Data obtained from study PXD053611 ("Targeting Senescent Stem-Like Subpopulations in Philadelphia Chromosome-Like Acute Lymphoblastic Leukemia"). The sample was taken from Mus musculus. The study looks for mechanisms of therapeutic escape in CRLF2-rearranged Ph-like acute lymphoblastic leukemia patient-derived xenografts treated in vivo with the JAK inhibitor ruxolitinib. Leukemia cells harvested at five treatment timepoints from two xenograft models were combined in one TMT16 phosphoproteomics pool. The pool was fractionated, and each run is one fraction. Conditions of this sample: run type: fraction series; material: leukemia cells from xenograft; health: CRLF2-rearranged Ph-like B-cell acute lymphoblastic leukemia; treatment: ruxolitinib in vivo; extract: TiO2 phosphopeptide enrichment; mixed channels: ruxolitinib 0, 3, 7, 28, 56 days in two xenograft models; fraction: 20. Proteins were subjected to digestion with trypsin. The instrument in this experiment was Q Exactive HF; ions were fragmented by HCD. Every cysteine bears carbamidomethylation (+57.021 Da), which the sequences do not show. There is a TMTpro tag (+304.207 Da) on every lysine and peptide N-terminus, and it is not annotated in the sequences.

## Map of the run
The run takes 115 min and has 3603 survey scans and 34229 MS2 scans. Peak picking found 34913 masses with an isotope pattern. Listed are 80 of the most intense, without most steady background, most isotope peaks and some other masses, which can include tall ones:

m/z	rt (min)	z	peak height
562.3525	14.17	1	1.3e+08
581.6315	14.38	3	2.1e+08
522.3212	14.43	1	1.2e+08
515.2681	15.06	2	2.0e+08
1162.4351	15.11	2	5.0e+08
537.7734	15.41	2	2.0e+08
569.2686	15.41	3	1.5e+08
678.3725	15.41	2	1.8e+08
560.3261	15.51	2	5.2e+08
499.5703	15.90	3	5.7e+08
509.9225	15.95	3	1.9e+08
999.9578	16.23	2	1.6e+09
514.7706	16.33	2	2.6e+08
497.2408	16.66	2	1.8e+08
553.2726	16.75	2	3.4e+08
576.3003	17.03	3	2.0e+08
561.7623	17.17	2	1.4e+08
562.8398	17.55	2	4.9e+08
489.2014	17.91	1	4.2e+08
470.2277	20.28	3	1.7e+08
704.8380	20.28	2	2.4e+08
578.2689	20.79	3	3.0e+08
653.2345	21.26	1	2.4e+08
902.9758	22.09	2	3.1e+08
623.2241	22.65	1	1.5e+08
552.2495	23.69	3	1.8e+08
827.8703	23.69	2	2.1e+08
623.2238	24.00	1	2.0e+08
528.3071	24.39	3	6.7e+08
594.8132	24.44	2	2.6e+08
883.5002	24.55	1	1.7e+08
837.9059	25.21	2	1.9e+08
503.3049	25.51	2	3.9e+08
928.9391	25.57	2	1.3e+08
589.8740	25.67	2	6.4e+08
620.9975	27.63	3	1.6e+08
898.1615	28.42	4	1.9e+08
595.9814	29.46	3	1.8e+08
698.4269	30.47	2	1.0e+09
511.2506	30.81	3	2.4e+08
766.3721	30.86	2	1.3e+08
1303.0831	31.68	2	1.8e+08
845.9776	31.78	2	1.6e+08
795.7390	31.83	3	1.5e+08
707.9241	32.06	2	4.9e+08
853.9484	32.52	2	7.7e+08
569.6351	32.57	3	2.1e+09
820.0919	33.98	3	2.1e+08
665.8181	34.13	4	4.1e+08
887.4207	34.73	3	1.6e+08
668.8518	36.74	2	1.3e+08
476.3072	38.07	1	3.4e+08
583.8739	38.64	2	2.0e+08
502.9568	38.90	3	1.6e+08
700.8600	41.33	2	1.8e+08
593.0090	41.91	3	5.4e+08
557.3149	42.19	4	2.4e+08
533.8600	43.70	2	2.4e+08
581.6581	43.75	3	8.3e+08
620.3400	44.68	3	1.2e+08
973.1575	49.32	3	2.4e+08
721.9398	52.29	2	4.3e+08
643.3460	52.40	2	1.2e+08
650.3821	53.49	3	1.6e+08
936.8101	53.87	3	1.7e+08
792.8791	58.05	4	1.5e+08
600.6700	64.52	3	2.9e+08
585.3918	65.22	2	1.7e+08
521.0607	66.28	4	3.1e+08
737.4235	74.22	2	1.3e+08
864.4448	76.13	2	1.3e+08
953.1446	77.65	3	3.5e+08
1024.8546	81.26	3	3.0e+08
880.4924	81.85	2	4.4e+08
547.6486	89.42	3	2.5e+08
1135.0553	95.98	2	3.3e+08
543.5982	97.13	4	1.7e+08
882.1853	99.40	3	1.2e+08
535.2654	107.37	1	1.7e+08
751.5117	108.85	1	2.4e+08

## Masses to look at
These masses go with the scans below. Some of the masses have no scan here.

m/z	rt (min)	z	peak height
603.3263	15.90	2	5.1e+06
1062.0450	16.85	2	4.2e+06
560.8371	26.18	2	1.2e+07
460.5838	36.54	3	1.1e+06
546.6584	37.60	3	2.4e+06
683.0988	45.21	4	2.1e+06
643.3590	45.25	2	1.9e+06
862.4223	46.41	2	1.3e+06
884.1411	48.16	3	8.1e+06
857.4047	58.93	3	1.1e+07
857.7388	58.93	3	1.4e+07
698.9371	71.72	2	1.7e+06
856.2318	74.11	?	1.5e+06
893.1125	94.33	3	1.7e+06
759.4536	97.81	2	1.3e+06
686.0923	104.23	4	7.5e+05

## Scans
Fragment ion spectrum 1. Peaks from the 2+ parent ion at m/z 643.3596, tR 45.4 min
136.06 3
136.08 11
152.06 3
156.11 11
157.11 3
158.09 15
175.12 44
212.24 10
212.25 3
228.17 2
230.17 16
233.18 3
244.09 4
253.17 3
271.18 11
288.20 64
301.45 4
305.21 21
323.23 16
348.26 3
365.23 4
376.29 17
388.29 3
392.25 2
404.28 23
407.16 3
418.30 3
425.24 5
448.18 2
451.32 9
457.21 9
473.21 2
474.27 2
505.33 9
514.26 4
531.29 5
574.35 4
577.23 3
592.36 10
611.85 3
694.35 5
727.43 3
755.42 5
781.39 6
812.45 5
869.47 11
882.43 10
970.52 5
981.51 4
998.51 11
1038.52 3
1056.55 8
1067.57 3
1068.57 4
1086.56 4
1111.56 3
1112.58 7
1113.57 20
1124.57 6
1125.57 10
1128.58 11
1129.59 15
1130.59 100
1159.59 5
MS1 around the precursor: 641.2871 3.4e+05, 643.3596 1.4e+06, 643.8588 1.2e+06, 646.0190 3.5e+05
Explained peaks: 175.12 = y1+ +R, 288.20 = y2+ +L, 474.27 = y4+ +GE, 531.29 = y5+ +G, 694.35 = y6+ +Y, 781.39 = y7+ +S, 882.43 = y8+ +T, 404.28 = b1+ +V, 505.33 = b2+ +T, 592.36 = b3+ +S, 755.42 = b4+ +Y, 812.45 = b5+ +G, 869.47 = b6+ +G, 998.51 = b7+ +E, 157.11 = y1-H2O+, 158.09 = y1-NH3+, 271.18 = y2-NH3+, 514.26 = y5-NH3+, 574.35 = b3-H2O+, 376.29 = a1+, 727.43 = a4+, 970.52 = a7+, 244.09 = int(GGE), 407.16 = int(YGGE), 136.08 = imm. Y, 305.21 = cleaved tag
Putative IDs:
1. VTSYGGELR [0.99]

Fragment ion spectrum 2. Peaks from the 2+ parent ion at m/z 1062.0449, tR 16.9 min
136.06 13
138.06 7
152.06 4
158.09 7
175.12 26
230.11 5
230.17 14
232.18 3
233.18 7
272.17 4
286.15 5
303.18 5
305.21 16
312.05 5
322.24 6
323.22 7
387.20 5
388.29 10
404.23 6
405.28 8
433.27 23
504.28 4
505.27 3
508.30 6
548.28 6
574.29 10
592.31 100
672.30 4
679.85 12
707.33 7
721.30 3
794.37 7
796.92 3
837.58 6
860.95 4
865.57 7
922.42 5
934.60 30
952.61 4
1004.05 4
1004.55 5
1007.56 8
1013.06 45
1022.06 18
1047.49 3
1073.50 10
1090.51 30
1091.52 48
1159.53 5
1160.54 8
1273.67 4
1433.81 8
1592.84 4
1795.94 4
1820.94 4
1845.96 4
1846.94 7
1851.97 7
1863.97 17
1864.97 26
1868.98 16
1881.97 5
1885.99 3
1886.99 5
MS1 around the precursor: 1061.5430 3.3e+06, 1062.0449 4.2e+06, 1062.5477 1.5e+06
Explained peaks: 175.12 = y1+ +R, 303.18 = y2+ +Q, 404.23 = y3+ +T, 505.27 = y4+ +T, 592.31 = y5+ +S, 707.33 = y6+ +D, 794.37 = y7+ +S, 922.42 = y8+ +Q, 1090.51 = y10+ +PA, 433.27 = b1+ +Q, 865.57 = b2+ +K, 158.09 = y1-NH3+, 286.15 = y2-NH3+, 387.20 = y3-NH3+, 574.29 = y5-H2O+, 1159.53 = y11-H3PO4+, 934.60 = b3-H3PO4+, 405.28 = a1+, 837.58 = a2+, 230.11 = int(TQ), 305.21 = cleaved tag, 1091.52 = y10+ iso1, 1160.54 = y11-H3PO4+ iso1
Putative IDs:
1. QKS[Phospho]PAQSDSTTQR isolated at M+1 [0.99]

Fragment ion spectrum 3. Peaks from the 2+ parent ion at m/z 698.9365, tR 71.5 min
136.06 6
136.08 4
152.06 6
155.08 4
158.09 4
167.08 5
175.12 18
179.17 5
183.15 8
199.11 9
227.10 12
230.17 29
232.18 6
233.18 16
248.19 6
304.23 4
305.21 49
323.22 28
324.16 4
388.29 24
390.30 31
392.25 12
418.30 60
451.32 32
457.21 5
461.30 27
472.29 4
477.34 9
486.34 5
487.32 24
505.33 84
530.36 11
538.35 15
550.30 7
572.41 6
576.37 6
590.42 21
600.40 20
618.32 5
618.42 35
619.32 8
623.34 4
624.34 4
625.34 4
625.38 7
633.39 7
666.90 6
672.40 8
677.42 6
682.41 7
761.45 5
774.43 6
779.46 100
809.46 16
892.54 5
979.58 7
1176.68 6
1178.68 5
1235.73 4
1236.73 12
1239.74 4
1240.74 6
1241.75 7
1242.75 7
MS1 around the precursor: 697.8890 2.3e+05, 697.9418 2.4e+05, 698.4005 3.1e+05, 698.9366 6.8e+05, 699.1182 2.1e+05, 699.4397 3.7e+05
Explained peaks: 451.32 = y1+ +K, 538.35 = y2+ +S, 625.38 = y3+ +S, 682.41 = y4+ +G, 779.46 = y5+ +P, 892.54 = y6+ +L, 979.58 = y7+ +S, 418.30 = b1+ +L, 505.33 = b2+ +S, 618.42 = b3+ +L, 761.45 = y5-H2O+, 487.32 = b2-H2O+, 600.40 = b3-H2O+, 390.30 = a1+, 477.34 = a2+, 590.42 = a3+, 155.08 = int(PG), 305.21 = cleaved tag
Putative IDs:
1. LSLPGSSK [0.99]

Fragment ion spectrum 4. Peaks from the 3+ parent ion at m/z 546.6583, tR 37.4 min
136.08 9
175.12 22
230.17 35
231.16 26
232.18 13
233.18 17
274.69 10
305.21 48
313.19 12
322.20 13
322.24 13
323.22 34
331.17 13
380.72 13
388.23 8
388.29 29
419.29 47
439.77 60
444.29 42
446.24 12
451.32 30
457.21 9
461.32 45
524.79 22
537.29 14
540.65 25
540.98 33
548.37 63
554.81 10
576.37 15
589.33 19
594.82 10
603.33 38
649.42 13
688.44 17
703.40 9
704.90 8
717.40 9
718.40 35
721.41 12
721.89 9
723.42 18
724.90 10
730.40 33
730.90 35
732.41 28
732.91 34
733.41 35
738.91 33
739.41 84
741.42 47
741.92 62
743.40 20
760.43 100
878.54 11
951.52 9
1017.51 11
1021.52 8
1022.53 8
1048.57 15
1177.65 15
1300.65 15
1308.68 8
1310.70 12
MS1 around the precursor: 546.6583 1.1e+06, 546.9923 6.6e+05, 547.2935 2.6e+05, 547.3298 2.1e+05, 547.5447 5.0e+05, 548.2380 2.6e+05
Explained peaks: 451.32 = y1+ +K, 548.37 = y2+ +P, 274.69 = y2++, 878.54 = y5+ +SSR, 439.77 = y5++, 1177.65 = y8+ +PSD, 589.33 = y8++, 461.32 = b1+ +R, 231.16 = b1++, 760.43 = b4+ +PSD, 380.72 = b4++, 743.40 = b4-NH3+, 537.29 = b7-NH3++, 540.65 = parent-H2O+++, 540.98 = parent-NH3+++, 331.17 = int(SSR), 305.21 = cleaved tag
Putative IDs:
1. RPSDSSRPK [0.95]

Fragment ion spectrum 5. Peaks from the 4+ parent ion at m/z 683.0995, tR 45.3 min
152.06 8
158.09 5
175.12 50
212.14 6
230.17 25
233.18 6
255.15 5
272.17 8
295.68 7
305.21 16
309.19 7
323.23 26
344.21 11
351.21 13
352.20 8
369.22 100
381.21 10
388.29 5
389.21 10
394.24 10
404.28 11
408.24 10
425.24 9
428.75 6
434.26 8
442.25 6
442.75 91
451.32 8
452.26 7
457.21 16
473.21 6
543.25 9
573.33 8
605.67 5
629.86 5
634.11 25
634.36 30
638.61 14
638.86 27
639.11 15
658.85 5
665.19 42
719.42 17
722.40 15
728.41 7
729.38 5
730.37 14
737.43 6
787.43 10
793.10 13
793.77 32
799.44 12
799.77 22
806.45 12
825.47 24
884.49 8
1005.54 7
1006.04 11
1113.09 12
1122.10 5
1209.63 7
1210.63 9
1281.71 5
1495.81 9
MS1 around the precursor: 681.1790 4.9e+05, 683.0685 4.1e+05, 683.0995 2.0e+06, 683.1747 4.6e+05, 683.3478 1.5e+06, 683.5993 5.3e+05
Explained peaks: 175.12 = y1+ +R, 272.17 = y2+ +P, 369.22 = y3+ +P, 737.43 = y7+, 434.26 = b1+ +E, 295.68 = b2++ +R, 344.21 = b3++ +P, 408.24 = b4++ +Q, 158.09 = y1-NH3+, 255.15 = y2-NH3+, 351.21 = y3-H2O+, 352.20 = y3-NH3+, 452.26 = y4-H2O+, 719.42 = y7-H2O+, 806.45 = y8-H3PO4+, 825.47 = y13-H3PO4++, 573.33 = b2-NH3+, 884.49 = b5-H3PO4+, 442.75 = b5-H3PO4++, 305.21 = cleaved tag
Putative IDs:
1. ERPQS[Phospho]PGKQES[Phospho]PGITPPR [0.55]
2. ERPQS[Phospho]PGKQESPGIT[Phospho]PPR [0.40]
The doubt is over which residue is modified.

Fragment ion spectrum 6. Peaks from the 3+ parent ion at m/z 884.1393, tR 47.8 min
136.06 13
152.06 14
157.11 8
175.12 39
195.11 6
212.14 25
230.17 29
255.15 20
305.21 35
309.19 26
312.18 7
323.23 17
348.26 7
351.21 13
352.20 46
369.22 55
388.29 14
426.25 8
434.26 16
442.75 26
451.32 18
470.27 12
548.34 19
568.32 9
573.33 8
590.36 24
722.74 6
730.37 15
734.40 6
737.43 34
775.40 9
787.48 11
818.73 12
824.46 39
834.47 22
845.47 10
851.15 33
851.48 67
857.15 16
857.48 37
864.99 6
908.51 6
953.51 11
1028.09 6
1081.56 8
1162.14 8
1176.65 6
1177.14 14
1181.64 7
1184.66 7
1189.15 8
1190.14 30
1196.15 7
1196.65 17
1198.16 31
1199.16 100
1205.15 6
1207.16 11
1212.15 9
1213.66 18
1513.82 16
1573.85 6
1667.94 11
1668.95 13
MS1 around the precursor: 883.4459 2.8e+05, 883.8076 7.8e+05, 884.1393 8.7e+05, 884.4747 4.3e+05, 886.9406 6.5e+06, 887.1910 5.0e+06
Explained peaks: 175.12 = y1+ +R, 369.22 = y3+ +PP, 470.27 = y4+ +T, 737.43 = y7+ +PGI, 824.46 = y8+ +S, 953.51 = y9+ +E, 1081.56 = y10+ +Q, 1667.94 = y13+ +PGK, 834.47 = y13++, 434.26 = b1+ +E, 590.36 = b2+ +R, 157.11 = y1-H2O+, 255.15 = y2-NH3+, 351.21 = y3-H2O+, 352.20 = y3-NH3+, 312.18 = y6-NH3++, 573.33 = b2-NH3+, 442.75 = b5-H3PO4++, 851.15 = parent-H3PO4+++, 305.21 = cleaved tag, 851.48 = parent-H3PO4+++ iso1, 1668.95 = y13+ iso1
Putative IDs:
1. ERPQS[Phospho]PGKQESPGITPPR isolated at M+1 [0.99]

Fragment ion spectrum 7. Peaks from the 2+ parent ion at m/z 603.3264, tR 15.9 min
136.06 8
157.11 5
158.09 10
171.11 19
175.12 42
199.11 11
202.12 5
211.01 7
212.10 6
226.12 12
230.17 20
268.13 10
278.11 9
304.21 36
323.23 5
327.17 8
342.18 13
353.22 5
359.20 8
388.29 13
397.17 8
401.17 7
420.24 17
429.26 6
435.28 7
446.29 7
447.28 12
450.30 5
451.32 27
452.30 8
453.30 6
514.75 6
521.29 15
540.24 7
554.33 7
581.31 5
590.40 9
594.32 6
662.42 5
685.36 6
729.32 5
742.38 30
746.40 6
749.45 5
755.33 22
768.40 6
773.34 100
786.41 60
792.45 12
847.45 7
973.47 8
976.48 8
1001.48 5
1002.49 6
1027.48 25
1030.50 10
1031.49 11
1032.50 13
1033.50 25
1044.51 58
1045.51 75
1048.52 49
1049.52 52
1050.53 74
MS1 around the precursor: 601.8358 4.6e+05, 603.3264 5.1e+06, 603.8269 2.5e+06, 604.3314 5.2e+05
Explained peaks: 175.12 = y1+ +R, 359.20 = y3+ +PS, 685.36 = y6+ +PQT, 786.41 = y7+ +T, 420.24 = b1+ +D, 521.29 = b2+ +T, 746.40 = b4+ +PQ, 847.45 = b5+ +T, 157.11 = y1-H2O+, 158.09 = y1-NH3+, 342.18 = y3-NH3+, 768.40 = y7-H2O+, 594.32 = parent-H2O++
Putative IDs:
1. DTPQTPSR [0.98]

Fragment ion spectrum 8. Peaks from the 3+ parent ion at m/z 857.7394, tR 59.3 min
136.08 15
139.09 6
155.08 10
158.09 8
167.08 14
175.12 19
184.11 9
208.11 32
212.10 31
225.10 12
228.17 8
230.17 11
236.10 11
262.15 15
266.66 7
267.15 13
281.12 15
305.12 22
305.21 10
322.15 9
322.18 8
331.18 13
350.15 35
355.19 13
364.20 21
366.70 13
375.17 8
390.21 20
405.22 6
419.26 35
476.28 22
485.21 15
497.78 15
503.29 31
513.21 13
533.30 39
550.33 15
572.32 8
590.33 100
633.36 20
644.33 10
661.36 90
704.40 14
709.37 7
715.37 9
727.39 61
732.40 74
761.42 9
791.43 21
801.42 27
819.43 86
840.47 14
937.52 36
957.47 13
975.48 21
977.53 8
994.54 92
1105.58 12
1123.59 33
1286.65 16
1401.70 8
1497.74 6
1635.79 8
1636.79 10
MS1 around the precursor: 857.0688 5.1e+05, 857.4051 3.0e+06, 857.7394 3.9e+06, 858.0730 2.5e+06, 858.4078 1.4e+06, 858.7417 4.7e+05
Explained peaks: 175.12 = y1+ +R, 262.15 = y2+ +S, 390.21 = y3+ +Q, 503.29 = y4+ +L, 590.33 = y5+ +S, 727.39 = y6+ +H, 364.20 = y6++, 840.47 = y7+ +L, 937.52 = y8+ +P, 994.54 = y9+ +G, 497.78 = y9++, 1123.59 = y10+ +E, 1286.65 = y11+ +Y, 1497.74 = y13+ +PN, 419.26 = b1+ +N, 476.28 = b2+ +G, 533.30 = b3+ +G, 661.36 = b4+ +Q, 732.40 = b5+ +A, 819.43 = b6+ +S, 158.09 = y1-NH3+, 572.32 = y5-H2O+, 709.37 = y6-H2O+, 355.19 = y6-H2O++, 1105.58 = y10-H2O+, 644.33 = b4-NH3+, 715.37 = b5-NH3+, 801.42 = b6-H2O+, 975.48 = b8-H3PO4+, 633.36 = a4+, 704.40 = a5+, 791.43 = a6+, 155.08 = int(GP), 184.11 = int(PN-CO), 212.10 = int(PN), 225.10 = int(HS), 375.17 = int(PNY), 405.22 = int(GPLH), 136.08 = imm. Y, 305.21 = cleaved tag
Putative IDs:
1. NGGQASSS[Phospho]PNYEGPLHSLQSR isolated at M+1 [0.85]
2. NGGQASS[Phospho]SPNYEGPLHSLQSR isolated at M+1 [0.10]
The doubt is over which residue is modified.

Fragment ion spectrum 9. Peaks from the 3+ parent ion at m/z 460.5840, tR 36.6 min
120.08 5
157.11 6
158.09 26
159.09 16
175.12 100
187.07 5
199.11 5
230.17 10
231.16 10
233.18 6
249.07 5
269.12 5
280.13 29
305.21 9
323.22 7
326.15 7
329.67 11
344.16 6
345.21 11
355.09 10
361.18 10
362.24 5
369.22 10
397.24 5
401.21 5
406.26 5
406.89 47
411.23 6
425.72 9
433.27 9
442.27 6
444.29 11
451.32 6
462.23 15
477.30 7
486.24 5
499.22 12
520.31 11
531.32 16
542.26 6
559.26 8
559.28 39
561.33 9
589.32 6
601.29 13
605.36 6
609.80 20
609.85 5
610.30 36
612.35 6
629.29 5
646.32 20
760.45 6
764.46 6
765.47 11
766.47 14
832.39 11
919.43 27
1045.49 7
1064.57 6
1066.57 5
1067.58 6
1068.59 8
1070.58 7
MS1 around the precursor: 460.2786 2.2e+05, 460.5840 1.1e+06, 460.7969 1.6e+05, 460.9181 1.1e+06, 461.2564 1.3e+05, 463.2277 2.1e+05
Explained peaks: 175.12 = y1+ +R, 361.18 = y3+ +GE, 462.23 = y4+ +T, 559.28 = y5+ +P, 646.32 = y6+ +S, 832.39 = y7+ +W, 919.43 = y8+ +S, 231.16 = b1++ +R, 411.23 = b4++ +SWS, 157.11 = y1-H2O+, 158.09 = y1-NH3+, 344.16 = y3-NH3+, 542.26 = y5-NH3+, 629.29 = y6-NH3+, 531.32 = b2-NH3+, 159.09 = imm. W, 305.21 = cleaved tag
Putative IDs:
1. RSWSPTGER [0.99]

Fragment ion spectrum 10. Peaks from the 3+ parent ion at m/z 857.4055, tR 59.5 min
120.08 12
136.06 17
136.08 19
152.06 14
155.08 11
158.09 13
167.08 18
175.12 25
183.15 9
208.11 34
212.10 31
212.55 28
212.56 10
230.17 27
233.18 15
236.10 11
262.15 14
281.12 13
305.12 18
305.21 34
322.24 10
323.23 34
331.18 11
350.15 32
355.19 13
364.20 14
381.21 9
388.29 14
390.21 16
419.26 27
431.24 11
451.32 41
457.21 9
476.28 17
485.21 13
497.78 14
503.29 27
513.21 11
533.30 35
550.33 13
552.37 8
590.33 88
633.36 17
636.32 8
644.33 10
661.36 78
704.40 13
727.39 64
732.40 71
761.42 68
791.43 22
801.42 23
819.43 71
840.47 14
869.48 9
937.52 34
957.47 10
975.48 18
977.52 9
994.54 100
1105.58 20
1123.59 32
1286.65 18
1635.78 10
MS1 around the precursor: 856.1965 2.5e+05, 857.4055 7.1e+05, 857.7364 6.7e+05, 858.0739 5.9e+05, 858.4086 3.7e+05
Explained peaks: 175.12 = y1+ +R, 262.15 = y2+ +S, 390.21 = y3+ +Q, 503.29 = y4+ +L, 590.33 = y5+ +S, 727.39 = y6+ +H, 364.20 = y6++, 840.47 = y7+ +L, 937.52 = y8+ +P, 994.54 = y9+ +G, 497.78 = y9++, 1123.59 = y10+ +E, 1286.65 = y11+ +Y, 419.26 = b1+ +N, 476.28 = b2+ +G, 533.30 = b3+ +G, 661.36 = b4+ +Q, 732.40 = b5+ +A, 819.43 = b6+ +S, 158.09 = y1-NH3+, 355.19 = y6-H2O++, 977.52 = y9-NH3+, 1105.58 = y10-H2O+, 644.33 = b4-NH3+, 801.42 = b6-H2O+, 975.48 = b8-H3PO4+, 633.36 = a4+, 704.40 = a5+, 791.43 = a6+, 155.08 = int(GP), 212.10 = int(PN), 136.08 = imm. Y, 305.21 = cleaved tag
Putative IDs:
1. NGGQASSS[Phospho]PNYEGPLHSLQSR [0.85]
2. NGGQASS[Phospho]SPNYEGPLHSLQSR [0.10]
The doubt is over which residue is modified.

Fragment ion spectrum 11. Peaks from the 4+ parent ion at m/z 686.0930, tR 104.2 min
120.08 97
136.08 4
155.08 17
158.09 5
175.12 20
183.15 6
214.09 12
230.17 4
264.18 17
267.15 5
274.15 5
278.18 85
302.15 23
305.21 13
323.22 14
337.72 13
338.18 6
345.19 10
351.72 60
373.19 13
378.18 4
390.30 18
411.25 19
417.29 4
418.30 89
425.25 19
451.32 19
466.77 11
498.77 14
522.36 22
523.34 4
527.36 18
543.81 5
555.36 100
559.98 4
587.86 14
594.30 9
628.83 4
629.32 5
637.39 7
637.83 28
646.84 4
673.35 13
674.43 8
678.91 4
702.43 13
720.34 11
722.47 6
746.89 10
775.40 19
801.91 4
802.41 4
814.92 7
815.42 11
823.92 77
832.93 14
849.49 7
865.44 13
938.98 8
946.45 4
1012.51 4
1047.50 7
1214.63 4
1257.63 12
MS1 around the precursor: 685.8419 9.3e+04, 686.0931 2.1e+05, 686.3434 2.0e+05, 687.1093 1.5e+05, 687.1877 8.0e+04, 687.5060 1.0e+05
Explained peaks: 175.12 = y1+ +R, 338.18 = y2+ +Y, 594.30 = y4+ +QQ, 418.30 = b1+ +L, 555.36 = b2+ +H, 278.18 = b2++, 702.43 = b3+ +F, 351.72 = b3++, 849.49 = b4+ +F, 425.25 = b4++, 498.77 = b5++ +M[Oxidation], 158.09 = y1-NH3+, 720.34 = y6-H3PO4+, 637.83 = y11-H3PO4++, 673.35 = y12-H3PO4++, 746.89 = y13-H3PO4++, 775.40 = y14-H3PO4++, 823.92 = y15-H3PO4++, 390.30 = a1+, 527.36 = a2+, 674.43 = a3+, 155.08 = int(PG), 302.15 = int(PGF), 373.19 = int(PGFA), 120.08 = imm. F, 136.08 = imm. Y, 305.21 = cleaved tag
Putative IDs:
1. LHFFM[Oxidation]PGFAPLTSRGS[Phospho]QQYR isolated at M+1 [0.75]
2. LHFFM[Oxidation]PGFAPLTS[Phospho]RGSQQYR isolated at M+1 [0.15]
3. LHFFM[Oxidation]PGFAPLT[Phospho]SRGSQQYR isolated at M+1 [0.10]
The doubt is over which residue is modified.

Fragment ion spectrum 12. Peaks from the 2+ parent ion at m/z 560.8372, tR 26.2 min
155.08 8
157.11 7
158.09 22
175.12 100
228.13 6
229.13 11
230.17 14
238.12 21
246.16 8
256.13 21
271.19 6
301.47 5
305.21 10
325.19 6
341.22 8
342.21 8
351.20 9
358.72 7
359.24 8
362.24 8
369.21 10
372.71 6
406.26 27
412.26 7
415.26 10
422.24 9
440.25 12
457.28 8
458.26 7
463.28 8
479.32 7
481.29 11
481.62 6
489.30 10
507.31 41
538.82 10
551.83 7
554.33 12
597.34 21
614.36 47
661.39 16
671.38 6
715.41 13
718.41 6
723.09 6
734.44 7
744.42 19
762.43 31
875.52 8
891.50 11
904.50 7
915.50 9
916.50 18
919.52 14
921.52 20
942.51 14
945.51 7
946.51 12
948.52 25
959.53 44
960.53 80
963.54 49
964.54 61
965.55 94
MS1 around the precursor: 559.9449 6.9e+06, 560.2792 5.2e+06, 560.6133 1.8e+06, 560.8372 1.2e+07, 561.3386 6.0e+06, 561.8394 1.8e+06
Explained peaks: 175.12 = y1+ +R, 246.16 = y2+ +A, 359.24 = y3+ +L, 614.36 = y6+ +PGT, 715.41 = y7+ +T, 406.26 = b1+ +T, 507.31 = b2+ +T, 661.39 = b4+ +PG, 762.43 = b5+ +T, 875.52 = b6+ +L, 157.11 = y1-H2O+, 158.09 = y1-NH3+, 229.13 = y2-NH3+, 342.21 = y3-NH3+, 597.34 = y6-NH3+, 489.30 = b2-H2O+, 744.42 = b5-H2O+, 479.32 = a2+, 734.44 = a5+, 551.83 = parent-H2O++, 238.12 = int(TPG-H2O), 256.13 = int(TPG), 369.21 = int(PGTL), 440.25 = int(PGTLA), 305.21 = cleaved tag
Putative IDs:
1. TTPGTLAR [0.99]

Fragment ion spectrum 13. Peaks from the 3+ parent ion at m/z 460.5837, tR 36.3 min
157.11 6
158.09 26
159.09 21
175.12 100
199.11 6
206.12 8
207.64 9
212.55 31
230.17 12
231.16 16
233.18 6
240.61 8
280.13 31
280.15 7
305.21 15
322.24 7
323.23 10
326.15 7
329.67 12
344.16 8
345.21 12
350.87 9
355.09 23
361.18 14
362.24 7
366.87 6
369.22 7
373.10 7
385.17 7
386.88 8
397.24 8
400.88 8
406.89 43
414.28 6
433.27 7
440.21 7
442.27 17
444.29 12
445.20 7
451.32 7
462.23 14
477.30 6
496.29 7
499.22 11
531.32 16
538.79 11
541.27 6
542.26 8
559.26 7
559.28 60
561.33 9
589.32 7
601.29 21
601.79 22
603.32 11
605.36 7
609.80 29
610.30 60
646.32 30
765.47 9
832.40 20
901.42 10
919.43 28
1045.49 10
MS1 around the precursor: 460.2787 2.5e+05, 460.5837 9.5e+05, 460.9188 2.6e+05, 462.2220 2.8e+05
Same precursor as scan 9 and at about the same time. The peaks in common include that scan's b1++, y1+, y3+, y4+, y5+, y6+, y7+ and y8+.
Explained peaks: 175.12 = y1+ +R, 361.18 = y3+ +GE, 462.23 = y4+ +T, 559.28 = y5+ +P, 280.15 = y5++, 646.32 = y6+ +S, 832.40 = y7+ +W, 919.43 = y8+ +S, 231.16 = b1++ +R, 538.79 = b7++, 603.32 = b8++ +E, 157.11 = y1-H2O+, 158.09 = y1-NH3+, 344.16 = y3-NH3+, 445.20 = y4-NH3+, 541.27 = y5-H2O+, 542.26 = y5-NH3+, 901.42 = y8-H2O+, 531.32 = b2-NH3+, 199.11 = int(PT), 385.17 = int(PTGE), 159.09 = imm. W, 305.21 = cleaved tag
Putative IDs:
1. RSWSPTGER [0.99]

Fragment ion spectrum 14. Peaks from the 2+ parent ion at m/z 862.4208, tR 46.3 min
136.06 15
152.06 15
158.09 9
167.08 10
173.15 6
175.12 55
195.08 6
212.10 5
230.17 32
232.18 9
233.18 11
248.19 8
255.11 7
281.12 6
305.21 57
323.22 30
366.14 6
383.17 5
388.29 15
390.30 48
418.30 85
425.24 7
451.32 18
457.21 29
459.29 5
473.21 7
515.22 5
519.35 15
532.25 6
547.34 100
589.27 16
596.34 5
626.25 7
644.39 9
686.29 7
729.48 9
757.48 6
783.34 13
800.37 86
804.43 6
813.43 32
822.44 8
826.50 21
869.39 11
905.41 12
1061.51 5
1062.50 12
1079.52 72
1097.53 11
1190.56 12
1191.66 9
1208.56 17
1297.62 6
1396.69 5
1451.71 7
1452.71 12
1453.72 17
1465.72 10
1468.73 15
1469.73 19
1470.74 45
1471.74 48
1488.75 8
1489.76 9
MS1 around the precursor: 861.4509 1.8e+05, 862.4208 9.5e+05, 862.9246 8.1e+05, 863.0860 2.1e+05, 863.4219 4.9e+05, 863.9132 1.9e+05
Explained peaks: 175.12 = y1+ +R, 532.25 = y4+ +NQD, 589.27 = y5+ +G, 800.37 = y7+ +PN, 418.30 = b1+ +I, 547.34 = b2+ +E, 644.39 = b3+ +P, 757.48 = b4+ +I, 158.09 = y1-NH3+, 515.22 = y4-NH3+, 686.29 = y6-NH3+, 783.34 = y7-NH3+, 869.39 = y8-H3PO4+, 1079.52 = y10-H3PO4+, 1208.56 = y11-H3PO4+, 826.50 = b5-H3PO4+, 390.30 = a1+, 519.35 = a2+, 729.48 = a4+, 813.43 = parent-H3PO4++, 212.10 = int(PN), 383.17 = int(PNGN), 626.25 = int(PNGNQD), 305.21 = cleaved tag
Putative IDs:
1. IEPIS[Phospho]PNGNQDR [0.99]

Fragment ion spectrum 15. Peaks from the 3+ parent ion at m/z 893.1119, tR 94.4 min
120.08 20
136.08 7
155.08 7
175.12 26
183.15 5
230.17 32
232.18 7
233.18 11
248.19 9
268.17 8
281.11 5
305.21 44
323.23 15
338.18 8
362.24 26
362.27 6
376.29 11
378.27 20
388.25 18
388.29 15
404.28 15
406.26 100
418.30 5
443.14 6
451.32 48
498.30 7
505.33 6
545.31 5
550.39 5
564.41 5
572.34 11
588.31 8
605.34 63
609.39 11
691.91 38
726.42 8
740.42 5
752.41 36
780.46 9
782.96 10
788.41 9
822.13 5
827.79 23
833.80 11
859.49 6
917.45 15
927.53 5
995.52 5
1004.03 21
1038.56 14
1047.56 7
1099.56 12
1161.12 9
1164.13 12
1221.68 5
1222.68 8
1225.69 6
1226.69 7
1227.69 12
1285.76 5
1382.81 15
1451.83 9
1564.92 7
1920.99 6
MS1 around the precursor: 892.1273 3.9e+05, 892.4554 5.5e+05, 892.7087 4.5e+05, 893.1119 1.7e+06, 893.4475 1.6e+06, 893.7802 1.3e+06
Explained peaks: 175.12 = y1+ +R, 338.18 = y2+ +Y, 605.34 = y5+ +PGL, 752.41 = y6+ +F, 1285.76 = y8+ +TK, 1382.81 = y9+ +P, 691.91 = y9++, 1920.99 = y13+, 406.26 = b1+ +T, 588.31 = y5-NH3+, 1451.83 = y10-H3PO4+, 726.42 = y10-H3PO4++, 1564.92 = y11-H3PO4+, 782.96 = y11-H3PO4++, 572.34 = b3-H3PO4+, 788.41 = b5-H3PO4+, 917.45 = b6-H3PO4+, 378.27 = a1+, 155.08 = int(PG), 268.17 = int(PGL), 120.08 = imm. F, 136.08 = imm. Y, 305.21 = cleaved tag
Putative IDs:
1. TPS[Phospho]SEEIS[Phospho]PTKFPGLYR [0.60]
2. TPSS[Phospho]EEIS[Phospho]PTKFPGLYR [0.30]
3. T[Phospho]PSSEEIS[Phospho]PTKFPGLYR [0.10]
The doubt is over which residue is modified.

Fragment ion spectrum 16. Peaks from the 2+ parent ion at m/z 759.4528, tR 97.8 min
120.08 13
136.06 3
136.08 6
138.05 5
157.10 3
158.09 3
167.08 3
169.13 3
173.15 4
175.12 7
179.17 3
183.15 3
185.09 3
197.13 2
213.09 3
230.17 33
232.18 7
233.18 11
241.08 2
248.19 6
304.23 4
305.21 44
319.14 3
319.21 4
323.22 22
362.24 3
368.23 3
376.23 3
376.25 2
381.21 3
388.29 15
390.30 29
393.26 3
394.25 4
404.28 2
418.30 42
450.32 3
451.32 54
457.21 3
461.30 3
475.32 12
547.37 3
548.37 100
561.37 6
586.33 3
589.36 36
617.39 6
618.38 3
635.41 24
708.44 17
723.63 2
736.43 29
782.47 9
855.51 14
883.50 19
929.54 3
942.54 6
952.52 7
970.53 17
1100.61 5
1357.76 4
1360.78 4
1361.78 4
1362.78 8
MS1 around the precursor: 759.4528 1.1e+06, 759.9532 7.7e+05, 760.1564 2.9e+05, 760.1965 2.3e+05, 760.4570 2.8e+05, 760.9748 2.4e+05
Explained peaks: 451.32 = y1+ +K, 548.37 = y2+ +P, 635.41 = y3+ +S, 782.47 = y4+ +F, 929.54 = y5+ +F, 1100.61 = y7+ +GN, 418.30 = b1+ +L, 475.32 = b2+ +G, 589.36 = b3+ +N, 736.43 = b4+ +F, 883.50 = b5+ +F, 970.53 = b6+ +S, 617.39 = y3-H2O+, 618.38 = y3-NH3+, 952.52 = b6-H2O+, 390.30 = a1+, 561.37 = a3+, 708.44 = a4+, 855.51 = a5+, 942.54 = a6+, 157.10 = int(SP-CO), 167.08 = int(SP-H2O), 185.09 = int(SP), 319.14 = int(GNF), 120.08 = imm. F, 305.21 = cleaved tag
Putative IDs:
1. LGNFFSPK [0.99]

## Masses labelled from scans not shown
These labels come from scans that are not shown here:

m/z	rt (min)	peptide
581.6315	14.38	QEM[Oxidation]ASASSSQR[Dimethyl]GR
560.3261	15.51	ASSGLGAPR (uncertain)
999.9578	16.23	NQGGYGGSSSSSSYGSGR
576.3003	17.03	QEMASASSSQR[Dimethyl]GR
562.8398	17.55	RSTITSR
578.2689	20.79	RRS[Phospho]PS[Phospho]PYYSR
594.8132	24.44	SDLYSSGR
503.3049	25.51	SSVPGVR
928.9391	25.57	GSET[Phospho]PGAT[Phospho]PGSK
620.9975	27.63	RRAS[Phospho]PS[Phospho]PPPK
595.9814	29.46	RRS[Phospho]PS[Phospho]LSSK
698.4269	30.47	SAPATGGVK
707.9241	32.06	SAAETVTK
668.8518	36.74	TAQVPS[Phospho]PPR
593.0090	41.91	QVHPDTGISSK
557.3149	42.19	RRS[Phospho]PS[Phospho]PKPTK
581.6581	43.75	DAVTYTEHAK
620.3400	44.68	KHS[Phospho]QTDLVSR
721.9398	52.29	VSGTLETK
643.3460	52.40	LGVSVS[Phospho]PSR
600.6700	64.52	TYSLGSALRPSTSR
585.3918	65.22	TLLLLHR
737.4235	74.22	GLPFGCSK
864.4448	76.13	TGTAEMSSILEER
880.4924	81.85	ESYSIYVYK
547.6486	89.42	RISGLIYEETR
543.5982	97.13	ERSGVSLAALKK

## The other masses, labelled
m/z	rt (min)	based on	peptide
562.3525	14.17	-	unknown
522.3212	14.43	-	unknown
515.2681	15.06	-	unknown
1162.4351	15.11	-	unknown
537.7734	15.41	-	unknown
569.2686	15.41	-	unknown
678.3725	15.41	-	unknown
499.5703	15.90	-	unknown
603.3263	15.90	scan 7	DTPQTPSR
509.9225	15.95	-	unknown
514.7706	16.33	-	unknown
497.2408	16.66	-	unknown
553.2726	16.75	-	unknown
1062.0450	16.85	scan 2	QKS[Phospho]PAQSDSTTQR isolated at M+1
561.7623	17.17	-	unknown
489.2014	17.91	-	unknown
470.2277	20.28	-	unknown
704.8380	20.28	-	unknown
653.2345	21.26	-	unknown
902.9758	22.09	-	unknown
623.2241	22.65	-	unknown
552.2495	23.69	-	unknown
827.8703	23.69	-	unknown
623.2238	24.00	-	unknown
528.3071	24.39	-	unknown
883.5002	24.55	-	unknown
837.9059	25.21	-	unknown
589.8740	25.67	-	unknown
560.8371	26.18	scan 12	TTPGTLAR
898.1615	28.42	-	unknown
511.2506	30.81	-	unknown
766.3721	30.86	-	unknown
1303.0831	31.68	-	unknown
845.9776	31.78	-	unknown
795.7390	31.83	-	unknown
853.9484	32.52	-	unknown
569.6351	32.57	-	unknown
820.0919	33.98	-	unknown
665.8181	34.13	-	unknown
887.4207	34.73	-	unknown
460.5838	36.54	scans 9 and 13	RSWSPTGER
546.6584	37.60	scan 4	RPSDSSRPK
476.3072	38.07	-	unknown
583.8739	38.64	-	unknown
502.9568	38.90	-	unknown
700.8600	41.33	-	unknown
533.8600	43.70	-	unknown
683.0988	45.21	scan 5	ERPQS[Phospho]PGKQES[Phospho]PGITPPR (site uncertain)
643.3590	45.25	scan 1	VTSYGGELR
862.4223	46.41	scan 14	IEPIS[Phospho]PNGNQDR
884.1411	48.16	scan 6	ERPQS[Phospho]PGKQESPGITPPR isolated at M+1
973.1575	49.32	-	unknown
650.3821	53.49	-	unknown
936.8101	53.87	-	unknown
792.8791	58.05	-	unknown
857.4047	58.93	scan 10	NGGQASSS[Phospho]PNYEGPLHSLQSR (site uncertain)
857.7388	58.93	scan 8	NGGQASSS[Phospho]PNYEGPLHSLQSR isolated at M+1 (site uncertain)
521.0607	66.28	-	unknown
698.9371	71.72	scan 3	LSLPGSSK
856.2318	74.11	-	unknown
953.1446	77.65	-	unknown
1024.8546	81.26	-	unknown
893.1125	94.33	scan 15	TPS[Phospho]SEEIS[Phospho]PTKFPGLYR (site uncertain)
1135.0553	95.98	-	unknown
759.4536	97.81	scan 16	LGNFFSPK
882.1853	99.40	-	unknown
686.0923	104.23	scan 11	LHFFM[Oxidation]PGFAPLTSRGS[Phospho]QQYR isolated at M+1 (site uncertain)
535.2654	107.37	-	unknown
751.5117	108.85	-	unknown